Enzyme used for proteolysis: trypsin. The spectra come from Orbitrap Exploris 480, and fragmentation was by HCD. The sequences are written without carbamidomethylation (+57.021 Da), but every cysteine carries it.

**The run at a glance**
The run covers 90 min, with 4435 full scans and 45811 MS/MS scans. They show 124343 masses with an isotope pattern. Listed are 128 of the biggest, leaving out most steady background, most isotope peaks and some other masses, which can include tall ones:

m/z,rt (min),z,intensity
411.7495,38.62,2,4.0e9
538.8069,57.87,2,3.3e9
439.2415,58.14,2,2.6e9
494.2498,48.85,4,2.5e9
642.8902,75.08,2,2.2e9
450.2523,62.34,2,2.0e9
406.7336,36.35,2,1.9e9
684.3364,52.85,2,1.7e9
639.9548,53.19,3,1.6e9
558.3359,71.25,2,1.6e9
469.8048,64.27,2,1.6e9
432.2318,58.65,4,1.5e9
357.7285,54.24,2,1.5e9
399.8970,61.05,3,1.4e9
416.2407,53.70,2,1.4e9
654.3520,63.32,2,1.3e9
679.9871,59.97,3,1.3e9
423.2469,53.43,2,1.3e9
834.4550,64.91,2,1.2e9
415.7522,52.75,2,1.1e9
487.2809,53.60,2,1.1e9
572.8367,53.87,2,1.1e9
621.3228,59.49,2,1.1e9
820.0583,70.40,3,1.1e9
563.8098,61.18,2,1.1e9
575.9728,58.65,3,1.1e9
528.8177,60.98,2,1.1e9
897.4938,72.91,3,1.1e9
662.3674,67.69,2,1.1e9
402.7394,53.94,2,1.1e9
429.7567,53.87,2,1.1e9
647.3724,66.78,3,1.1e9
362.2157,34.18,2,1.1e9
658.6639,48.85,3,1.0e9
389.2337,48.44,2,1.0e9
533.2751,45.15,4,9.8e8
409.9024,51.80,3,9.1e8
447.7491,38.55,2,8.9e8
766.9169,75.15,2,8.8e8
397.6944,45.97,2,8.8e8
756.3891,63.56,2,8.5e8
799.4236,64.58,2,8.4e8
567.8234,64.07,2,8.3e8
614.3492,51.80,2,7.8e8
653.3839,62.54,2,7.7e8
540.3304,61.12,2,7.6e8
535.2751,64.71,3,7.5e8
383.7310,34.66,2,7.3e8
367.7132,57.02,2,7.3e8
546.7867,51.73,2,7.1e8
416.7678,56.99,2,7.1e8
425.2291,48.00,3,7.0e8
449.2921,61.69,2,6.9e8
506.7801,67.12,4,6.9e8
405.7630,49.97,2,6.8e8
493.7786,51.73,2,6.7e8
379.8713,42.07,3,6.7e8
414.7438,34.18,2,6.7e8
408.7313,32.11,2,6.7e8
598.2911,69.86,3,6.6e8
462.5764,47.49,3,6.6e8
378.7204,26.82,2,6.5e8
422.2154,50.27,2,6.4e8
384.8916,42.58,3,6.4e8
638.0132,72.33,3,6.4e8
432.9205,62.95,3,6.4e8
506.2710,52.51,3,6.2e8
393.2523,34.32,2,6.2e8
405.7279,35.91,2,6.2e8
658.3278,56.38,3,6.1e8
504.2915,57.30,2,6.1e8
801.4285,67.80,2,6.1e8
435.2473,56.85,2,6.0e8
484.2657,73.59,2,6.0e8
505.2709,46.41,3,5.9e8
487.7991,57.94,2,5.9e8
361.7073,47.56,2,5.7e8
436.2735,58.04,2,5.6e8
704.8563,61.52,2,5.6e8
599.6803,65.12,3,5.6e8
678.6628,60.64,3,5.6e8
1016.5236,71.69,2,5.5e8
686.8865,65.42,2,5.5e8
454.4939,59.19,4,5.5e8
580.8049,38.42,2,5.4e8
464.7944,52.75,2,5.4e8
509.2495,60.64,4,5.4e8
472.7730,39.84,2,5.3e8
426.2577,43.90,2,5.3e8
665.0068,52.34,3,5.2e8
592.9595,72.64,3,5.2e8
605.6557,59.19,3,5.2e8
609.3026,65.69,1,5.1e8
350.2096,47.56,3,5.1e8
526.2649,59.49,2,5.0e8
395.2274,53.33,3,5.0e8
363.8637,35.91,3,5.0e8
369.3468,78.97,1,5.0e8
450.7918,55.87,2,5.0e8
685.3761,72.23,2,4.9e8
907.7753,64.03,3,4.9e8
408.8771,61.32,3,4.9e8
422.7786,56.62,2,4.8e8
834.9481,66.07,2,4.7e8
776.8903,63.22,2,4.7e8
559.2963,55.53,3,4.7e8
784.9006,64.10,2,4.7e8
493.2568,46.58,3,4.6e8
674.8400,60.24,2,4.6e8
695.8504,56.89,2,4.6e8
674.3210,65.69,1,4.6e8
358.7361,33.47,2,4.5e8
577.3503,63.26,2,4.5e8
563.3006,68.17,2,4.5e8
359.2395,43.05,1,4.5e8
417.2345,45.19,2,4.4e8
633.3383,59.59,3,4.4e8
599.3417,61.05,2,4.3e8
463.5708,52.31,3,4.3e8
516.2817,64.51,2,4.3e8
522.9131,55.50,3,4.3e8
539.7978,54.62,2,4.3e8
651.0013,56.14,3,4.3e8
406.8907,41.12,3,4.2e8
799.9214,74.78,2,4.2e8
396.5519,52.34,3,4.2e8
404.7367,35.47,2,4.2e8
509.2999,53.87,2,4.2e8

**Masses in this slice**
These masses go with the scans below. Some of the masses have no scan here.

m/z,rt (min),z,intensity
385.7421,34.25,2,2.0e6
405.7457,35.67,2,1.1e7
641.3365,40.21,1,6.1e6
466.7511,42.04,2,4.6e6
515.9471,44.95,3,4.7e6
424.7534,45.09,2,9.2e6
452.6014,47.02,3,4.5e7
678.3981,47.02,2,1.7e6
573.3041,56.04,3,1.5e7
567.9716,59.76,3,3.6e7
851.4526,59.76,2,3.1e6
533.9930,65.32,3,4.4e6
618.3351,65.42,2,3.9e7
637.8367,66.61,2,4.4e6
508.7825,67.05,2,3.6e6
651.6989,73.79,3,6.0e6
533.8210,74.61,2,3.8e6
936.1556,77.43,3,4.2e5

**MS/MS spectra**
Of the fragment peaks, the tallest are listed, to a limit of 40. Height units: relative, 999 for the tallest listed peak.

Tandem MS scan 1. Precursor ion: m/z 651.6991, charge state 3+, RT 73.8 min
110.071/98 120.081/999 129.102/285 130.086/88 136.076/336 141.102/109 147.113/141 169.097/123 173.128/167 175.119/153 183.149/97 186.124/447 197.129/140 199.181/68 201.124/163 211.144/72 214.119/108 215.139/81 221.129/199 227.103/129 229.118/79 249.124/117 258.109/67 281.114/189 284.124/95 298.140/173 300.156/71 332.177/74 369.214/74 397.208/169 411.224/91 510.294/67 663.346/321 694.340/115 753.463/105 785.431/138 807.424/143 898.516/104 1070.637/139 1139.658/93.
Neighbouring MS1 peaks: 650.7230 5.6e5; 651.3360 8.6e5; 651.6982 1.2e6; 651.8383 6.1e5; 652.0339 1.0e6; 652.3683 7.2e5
Proposed peptide: NVQEALDLGFIAHLATIK (low, 60%)
Peak assignments:
  147.113 y1
  753.463 y7
  1070.637 y10
  214.119 b2
  129.102 y1-H2O
  130.086 y1-NH3
  186.124 a2
  300.156 internal-ALD
  110.071 immonium H
  120.081 immonium F

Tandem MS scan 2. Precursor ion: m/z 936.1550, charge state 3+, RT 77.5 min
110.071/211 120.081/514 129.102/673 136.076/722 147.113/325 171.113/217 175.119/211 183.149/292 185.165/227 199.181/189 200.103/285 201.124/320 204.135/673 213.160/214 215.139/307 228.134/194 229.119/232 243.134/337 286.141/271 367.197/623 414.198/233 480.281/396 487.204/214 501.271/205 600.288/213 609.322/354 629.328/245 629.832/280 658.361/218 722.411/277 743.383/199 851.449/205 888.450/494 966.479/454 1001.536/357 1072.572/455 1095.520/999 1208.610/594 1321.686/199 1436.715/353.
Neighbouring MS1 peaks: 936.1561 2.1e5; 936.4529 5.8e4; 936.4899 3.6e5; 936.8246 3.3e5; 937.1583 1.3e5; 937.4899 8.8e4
Proposed peptide: ATM[Oxidation]KPITEIAQGLDLLEDEIELYGK (very high, 98%)
Peak assignments:
  147.113 y1
  204.135 y2
  367.197 y3
  480.281 y4
  609.322 y5
  722.411 y6
  851.449 y7
  966.479 y8
  1095.520 y9
  1208.610 y10
  1321.686 y11
  1436.715 y12
  658.361 b6
  888.450 b8
  1001.536 b9
  501.271 b9++
  1072.572 b10
  629.328 b12++
  743.383 b14++
  129.102 y1-H2O
  171.113 internal-GL
  200.103 internal-AQ
  201.124 internal-LD-CO
  215.139 internal-IT
  229.119 internal-LD
  243.134 internal-EI
  286.141 internal-GLD
  414.198 internal-QGLD
  487.204 internal-LEDE
  136.076 immonium Y
  629.832 b12++ 13C

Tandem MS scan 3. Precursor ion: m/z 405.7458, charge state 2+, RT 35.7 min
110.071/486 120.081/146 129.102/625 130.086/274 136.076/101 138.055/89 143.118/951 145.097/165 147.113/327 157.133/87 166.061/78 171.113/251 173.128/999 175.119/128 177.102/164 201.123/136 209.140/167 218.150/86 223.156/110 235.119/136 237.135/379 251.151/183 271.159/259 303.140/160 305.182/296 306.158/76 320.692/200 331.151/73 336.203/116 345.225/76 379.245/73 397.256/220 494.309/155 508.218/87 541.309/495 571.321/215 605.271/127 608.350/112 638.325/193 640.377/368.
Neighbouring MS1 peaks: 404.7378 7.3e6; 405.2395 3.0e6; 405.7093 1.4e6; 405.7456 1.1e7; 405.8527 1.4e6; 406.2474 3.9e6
Proposed peptide: GIVHVSAK (very high, 98%)
Peak assignments:
  147.113 y1
  218.150 y2
  305.182 y3
  541.309 y5
  271.159 y5++
  640.377 y6
  320.692 y6++
  171.113 b2
  129.102 y1-H2O
  130.086 y1-NH3
  201.123 y2-NH3
  143.118 a2
  209.140 internal-VH-CO
  237.135 internal-VH
  336.203 internal-VHV
  110.071 immonium H

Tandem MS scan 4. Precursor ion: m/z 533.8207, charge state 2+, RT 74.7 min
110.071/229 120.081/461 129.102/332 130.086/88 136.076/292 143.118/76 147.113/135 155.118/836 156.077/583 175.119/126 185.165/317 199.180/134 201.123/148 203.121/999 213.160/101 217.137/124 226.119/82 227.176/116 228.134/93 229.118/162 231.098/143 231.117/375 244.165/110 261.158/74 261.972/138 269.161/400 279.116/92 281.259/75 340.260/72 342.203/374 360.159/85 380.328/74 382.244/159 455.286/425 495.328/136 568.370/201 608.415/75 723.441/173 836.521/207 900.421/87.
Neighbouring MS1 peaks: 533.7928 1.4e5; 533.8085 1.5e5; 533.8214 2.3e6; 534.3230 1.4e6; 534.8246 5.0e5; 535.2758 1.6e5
Proposed peptide: VMLDILLLH (very high, 99%)
Peak assignments:
  156.077 y1
  269.161 y2
  382.244 y3
  495.328 y4
  608.415 y5
  723.441 y6
  836.521 y7
  231.117 b2
  203.121 a2
  340.260 internal-ILL
  342.203 internal-LDI
  360.159 internal-MLD
  455.286 internal-LDIL
  110.071 immonium H

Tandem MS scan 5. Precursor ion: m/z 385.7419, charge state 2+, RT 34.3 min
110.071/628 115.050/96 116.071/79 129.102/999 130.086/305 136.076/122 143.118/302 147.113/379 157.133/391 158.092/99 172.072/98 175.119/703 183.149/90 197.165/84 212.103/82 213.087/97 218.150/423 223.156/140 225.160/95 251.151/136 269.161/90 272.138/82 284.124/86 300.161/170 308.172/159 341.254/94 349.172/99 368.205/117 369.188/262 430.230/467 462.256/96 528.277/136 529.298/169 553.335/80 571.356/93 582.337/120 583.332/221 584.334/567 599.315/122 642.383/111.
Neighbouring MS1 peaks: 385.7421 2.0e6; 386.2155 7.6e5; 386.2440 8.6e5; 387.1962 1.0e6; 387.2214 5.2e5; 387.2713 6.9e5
Proposed peptide: KLVPDAK (high, 95%)
Peak assignments:
  147.113 y1
  218.150 y2
  430.230 y4
  529.298 y5
  642.383 y6
  341.254 b3
  553.335 b5
  129.102 y1-H2O
  130.086 y1-NH3
  225.160 b2-NH3
  284.124 internal-PDA

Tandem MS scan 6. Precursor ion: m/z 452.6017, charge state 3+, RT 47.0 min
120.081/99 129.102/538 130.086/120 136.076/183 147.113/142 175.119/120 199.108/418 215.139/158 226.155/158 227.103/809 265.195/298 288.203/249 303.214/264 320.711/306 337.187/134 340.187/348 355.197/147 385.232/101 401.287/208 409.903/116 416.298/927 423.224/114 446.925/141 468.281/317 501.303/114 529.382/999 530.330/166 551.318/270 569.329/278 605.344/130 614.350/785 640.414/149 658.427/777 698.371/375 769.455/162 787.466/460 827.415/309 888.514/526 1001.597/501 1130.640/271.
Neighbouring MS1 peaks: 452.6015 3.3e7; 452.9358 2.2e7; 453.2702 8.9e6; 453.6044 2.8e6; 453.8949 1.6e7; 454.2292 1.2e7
Proposed peptide: KPELTEELIRK (very high, 99%)
Peak assignments:
  147.113 y1
  303.214 y2
  416.298 y3
  529.382 y4
  265.195 y4++
  658.427 y5
  787.466 y6
  888.514 y7
  1001.597 y8
  501.303 y8++
  1130.640 y9
  614.350 y10++
  409.903 y10+++
  226.155 b2
  355.197 b3
  468.281 b4
  569.329 b5
  698.371 b6
  827.415 b7
  605.344 b10++
  129.102 y1-H2O
  130.086 y1-NH3
  640.414 y5-H2O
  320.711 y5-H2O++
  769.455 y6-H2O
  385.232 y6-H2O++
  337.187 b3-H2O
  551.318 b5-H2O
  446.925 p-NH3+++
  199.108 internal-PE-CO
  215.139 internal-LT
  227.103 internal-PE
  340.187 internal-PEL

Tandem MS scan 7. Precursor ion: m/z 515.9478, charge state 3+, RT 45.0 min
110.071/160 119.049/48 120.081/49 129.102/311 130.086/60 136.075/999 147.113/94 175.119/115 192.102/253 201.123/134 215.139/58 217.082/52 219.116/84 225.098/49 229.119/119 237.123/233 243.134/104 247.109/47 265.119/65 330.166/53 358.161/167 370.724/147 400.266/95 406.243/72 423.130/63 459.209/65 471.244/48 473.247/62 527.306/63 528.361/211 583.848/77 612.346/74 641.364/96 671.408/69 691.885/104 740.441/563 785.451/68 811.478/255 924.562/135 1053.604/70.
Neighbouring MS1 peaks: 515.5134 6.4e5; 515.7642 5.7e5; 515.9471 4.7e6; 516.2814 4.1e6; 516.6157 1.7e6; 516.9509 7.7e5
Proposed peptide: YTDLELAPDKPRK (very high, 99%)
Peak assignments:
  147.113 y1
  400.266 y3
  528.361 y4
  740.441 y6
  370.724 y6++
  811.478 y7
  406.243 y7++
  924.562 y8
  1053.604 y9
  527.306 y9++
  583.848 y10++
  641.364 y11++
  691.885 y12++
  265.119 b2
  129.102 y1-H2O
  130.086 y1-NH3
  247.109 b2-H2O
  237.123 a2
  201.123 internal-DL-CO
  215.139 internal-LE-CO
  217.082 internal-TD
  229.119 internal-DL
  243.134 internal-LE
  330.166 internal-TDL
  358.161 internal-DLE
  459.209 internal-TDLE
  471.244 internal-DLEL
  136.075 immonium Y

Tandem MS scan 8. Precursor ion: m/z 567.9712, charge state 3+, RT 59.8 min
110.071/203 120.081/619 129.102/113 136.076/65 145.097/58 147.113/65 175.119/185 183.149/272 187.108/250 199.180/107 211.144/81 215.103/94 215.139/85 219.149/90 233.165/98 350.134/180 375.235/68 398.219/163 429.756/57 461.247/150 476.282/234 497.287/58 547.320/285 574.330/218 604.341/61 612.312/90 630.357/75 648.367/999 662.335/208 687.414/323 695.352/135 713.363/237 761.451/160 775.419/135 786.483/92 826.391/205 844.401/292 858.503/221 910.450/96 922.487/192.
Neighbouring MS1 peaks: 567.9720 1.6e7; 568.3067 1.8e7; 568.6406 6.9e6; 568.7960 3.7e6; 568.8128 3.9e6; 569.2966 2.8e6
Proposed peptide: IFHVDTMPITATTVR (very high, 99%)
Peak assignments:
  175.119 y1
  375.235 y3
  476.282 y4
  547.320 y5
  648.367 y6
  761.451 y7
  858.503 y8
  429.756 y8++
  398.219 b3
  497.287 b4
  612.312 b5
  713.363 b6
  844.401 b7
  630.357 y6-H2O
  695.352 b6-H2O
  826.391 b7-H2O
  233.165 a2
  183.149 internal-PI-CO
  187.108 internal-VD-CO
  211.144 internal-PI
  215.103 internal-VD
  215.139 internal-IT
  110.071 immonium H
  120.081 immonium F
Probably co-isolated: SDFVLITGGAR, charge 2, m/z 568.31; its peaks: b3 350.134, y5 461.247, y6 574.330, y7 687.414, y8 786.483

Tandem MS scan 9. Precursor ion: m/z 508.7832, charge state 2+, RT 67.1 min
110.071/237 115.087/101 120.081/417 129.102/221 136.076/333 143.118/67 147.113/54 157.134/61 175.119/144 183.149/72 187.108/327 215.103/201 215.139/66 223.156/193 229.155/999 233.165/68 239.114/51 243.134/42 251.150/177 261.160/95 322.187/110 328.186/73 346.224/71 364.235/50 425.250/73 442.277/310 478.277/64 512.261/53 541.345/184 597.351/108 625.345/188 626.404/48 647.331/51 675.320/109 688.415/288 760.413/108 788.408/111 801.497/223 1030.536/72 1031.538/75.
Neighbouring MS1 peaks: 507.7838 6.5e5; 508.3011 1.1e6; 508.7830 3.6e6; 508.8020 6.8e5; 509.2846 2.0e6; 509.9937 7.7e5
Proposed peptide: HIIGGFYPL (very high, 99%)
Peak assignments:
  229.155 y2
  251.150 b2
  364.235 b3
  478.277 b5
  625.345 b6
  788.408 b7
  346.224 b3-H2O
  223.156 a2
  597.351 a6
  760.413 a7
  110.071 immonium H
  120.081 immonium F
  136.076 immonium Y

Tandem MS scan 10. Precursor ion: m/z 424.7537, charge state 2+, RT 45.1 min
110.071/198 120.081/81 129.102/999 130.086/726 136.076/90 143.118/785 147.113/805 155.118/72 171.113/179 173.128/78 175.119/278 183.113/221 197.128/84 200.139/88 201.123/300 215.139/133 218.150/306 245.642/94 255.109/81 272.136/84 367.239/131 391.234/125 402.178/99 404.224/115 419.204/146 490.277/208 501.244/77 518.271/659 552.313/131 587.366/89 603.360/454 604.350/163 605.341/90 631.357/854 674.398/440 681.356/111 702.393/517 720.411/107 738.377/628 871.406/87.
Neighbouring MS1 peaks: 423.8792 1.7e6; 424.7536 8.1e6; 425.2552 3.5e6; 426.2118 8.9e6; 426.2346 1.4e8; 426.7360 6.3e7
Proposed peptide: DRFVLAK (very high, 99%)
Peak assignments:
  147.113 y1
  218.150 y2
  367.239 y6++
  272.136 b2
  419.204 b3
  518.271 b4
  631.357 b5
  702.393 b6
  129.102 y1-H2O
  130.086 y1-NH3
  200.139 y2-H2O
  201.123 y2-NH3
  255.109 b2-NH3
  402.178 b3-NH3
  501.244 b4-NH3
  490.277 a4
  603.360 a5
  674.398 a6
  120.081 immonium F

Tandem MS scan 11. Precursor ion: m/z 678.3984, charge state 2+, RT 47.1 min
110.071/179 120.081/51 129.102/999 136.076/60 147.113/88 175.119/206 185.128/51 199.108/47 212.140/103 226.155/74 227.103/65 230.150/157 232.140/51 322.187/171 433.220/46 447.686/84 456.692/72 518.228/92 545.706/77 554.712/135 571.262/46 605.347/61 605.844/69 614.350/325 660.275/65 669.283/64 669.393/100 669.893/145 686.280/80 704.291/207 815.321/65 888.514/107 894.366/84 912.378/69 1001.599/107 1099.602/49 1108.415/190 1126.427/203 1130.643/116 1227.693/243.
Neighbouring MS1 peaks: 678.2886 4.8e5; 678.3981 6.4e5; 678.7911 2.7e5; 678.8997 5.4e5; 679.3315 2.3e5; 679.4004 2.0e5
Same neutral mass as scan 6, in a different charge state and at about the same time. Recurring here: scan 6's b2, b10++, y1, y7, y8, y9 and y10++.
Proposed peptide: KPELTEELIRK (very high, 99%)
Peak assignments:
  147.113 y1
  888.514 y7
  1001.599 y8
  1130.643 y9
  1227.693 y10
  614.350 y10++
  226.155 b2
  605.347 b10++
  129.102 y1-H2O
  605.844 y10-NH3++
  669.393 p-H2O++
  669.893 p-H2O++ 13C

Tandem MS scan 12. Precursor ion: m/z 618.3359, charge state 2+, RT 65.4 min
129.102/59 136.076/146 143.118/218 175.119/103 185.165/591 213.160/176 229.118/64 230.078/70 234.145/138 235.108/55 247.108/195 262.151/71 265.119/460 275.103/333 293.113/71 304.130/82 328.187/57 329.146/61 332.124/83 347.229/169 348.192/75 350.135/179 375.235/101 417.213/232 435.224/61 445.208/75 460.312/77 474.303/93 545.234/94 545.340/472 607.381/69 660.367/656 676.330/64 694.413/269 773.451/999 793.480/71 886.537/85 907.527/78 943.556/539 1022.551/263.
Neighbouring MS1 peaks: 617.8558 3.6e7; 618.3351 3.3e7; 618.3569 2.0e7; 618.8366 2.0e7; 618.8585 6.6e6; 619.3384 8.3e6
Proposed peptide: EYGIIDAVISR (very high, 99%)
Peak assignments:
  175.119 y1
  262.151 y2
  375.235 y3
  474.303 y4
  545.340 y5
  660.367 y6
  773.451 y7
  886.537 y8
  943.556 y9
  293.113 b2
  350.135 b3
  275.103 b2-H2O
  332.124 b3-H2O
  445.208 b4-H2O
  265.119 a2
  229.118 internal-ID
  136.076 immonium Y
Probably co-isolated: VLDNVSFILSK, charge 2, m/z 617.86; its peaks: b2 213.160, y2 234.145, b3 328.187, y3 347.229, y4 460.312, y5 607.381, y6 694.413, y7 793.480, y8 907.527, y9 1022.551

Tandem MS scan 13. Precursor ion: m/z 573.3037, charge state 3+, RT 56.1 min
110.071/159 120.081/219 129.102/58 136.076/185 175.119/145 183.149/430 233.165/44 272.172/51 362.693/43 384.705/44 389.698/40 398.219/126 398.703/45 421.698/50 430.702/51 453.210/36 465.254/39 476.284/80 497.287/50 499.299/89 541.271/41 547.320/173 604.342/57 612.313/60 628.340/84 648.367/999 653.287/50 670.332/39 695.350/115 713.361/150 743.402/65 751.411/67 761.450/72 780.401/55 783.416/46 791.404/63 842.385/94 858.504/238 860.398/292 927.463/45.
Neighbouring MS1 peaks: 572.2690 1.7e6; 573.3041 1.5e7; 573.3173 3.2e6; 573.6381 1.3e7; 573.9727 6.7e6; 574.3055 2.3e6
Against scan 8, the neutral mass is about 16.00 Da heavier. The peaks in common include that scan's b5, b6, y1, y4, y5, y6, y7 and y8. Shifted by that mass: scan 8's b7 to 860.398.
Proposed peptide: IFHVDTM[Oxidation]PITATTVR (very high, 99%)
Peak assignments:
  175.119 y1
  476.284 y4
  547.320 y5
  648.367 y6
  761.450 y7
  858.504 y8
  398.219 b3
  497.287 b4
  612.313 b5
  713.361 b6
  860.398 b7
  430.702 b7++
  695.350 b6-H2O
  842.385 b7-H2O
  421.698 b7-H2O++
  233.165 a2
  453.210 internal-HVDT
  110.071 immonium H
  120.081 immonium F

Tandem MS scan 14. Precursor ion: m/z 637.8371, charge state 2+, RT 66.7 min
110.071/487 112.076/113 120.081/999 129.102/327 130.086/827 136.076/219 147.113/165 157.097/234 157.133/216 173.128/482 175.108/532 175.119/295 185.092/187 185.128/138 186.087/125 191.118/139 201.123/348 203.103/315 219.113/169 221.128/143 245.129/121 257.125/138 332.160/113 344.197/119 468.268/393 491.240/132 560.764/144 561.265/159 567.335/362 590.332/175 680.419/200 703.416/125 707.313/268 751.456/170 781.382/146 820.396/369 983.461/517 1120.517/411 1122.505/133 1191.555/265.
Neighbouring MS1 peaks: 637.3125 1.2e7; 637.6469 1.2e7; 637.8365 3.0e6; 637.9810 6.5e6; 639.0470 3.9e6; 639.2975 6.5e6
Proposed peptide: EAEELIAQIMK (high, 90%)
Peak assignments:
  147.113 y1
  590.332 y5
  703.416 y6
  129.102 y1-H2O
  130.086 y1-NH3
Probably co-isolated: TTFAANLAHYLSEQGMR, charge 3, m/z 637.31; its peaks: y1 175.119, b2 203.103, y4 491.240, y6 707.313, y7 820.396, y8 983.461, y9 1120.517, y10 1191.555

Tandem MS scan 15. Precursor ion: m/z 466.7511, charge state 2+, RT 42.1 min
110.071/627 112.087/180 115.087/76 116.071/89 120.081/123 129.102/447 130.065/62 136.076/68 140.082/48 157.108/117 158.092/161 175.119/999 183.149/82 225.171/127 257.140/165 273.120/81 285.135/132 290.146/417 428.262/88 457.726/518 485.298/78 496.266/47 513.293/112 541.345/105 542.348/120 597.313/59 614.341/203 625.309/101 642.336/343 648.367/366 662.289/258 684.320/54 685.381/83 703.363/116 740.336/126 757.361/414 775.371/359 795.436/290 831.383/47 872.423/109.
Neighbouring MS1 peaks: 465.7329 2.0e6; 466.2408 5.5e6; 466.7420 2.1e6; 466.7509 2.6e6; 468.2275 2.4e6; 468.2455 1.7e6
Proposed peptide: HFSSVSIR (low, 60%)
Peak assignments:
  175.119 y1
  648.367 y6
  795.436 y7
  285.135 b2
  157.108 y1-H2O
  158.092 y1-NH3
  257.140 a2
  110.071 immonium H
  112.087 immonium R-NH3
  120.081 immonium F

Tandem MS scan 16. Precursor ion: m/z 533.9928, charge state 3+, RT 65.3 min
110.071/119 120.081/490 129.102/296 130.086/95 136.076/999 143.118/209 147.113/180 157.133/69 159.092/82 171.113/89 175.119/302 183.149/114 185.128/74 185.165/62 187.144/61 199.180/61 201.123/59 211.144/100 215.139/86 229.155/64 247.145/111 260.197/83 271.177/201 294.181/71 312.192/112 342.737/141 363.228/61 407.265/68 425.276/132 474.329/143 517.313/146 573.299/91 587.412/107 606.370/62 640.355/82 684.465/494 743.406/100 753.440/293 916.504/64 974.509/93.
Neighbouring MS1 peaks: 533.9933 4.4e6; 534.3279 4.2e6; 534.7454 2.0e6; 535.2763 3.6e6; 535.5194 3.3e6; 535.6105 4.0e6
Proposed peptide: KHIIGGFYPLTLLK (very high, 99%)
Peak assignments:
  147.113 y1
  260.197 y2
  187.144 y3++
  474.329 y4
  587.412 y5
  684.465 y6
  342.737 y6++
  606.370 b6
  753.440 b7
  916.504 b8
  129.102 y1-H2O
  130.086 y1-NH3
  229.155 y4-NH3++
  143.118 internal-IG-CO
  171.113 internal-IG
  183.149 internal-PL-CO
  211.144 internal-PL
  215.139 internal-LT
  294.181 internal-PLT-H2O
  312.192 internal-PLT
  425.276 internal-PLTL
  110.071 immonium H
  120.081 immonium F
  136.076 immonium Y

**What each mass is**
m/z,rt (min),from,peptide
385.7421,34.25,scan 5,KLVPDAK
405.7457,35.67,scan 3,GIVHVSAK
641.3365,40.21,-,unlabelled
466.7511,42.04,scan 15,HFSSVSIR (uncertain)
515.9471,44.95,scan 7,YTDLELAPDKPRK
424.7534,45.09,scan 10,DRFVLAK
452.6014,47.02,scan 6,KPELTEELIRK
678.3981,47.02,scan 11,KPELTEELIRK
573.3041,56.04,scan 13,IFHVDTM[Oxidation]PITATTVR
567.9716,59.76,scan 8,IFHVDTMPITATTVR
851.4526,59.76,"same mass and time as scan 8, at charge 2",IFHVDTMPITATTVR
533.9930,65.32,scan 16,KHIIGGFYPLTLLK
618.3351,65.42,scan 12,EYGIIDAVISR
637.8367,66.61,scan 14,EAEELIAQIMK
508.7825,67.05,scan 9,HIIGGFYPL
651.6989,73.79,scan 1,NVQEALDLGFIAHLATIK (uncertain)
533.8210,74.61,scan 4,VMLDILLLH
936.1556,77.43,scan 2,ATM[Oxidation]KPITEIAQGLDLLEDEIELYGK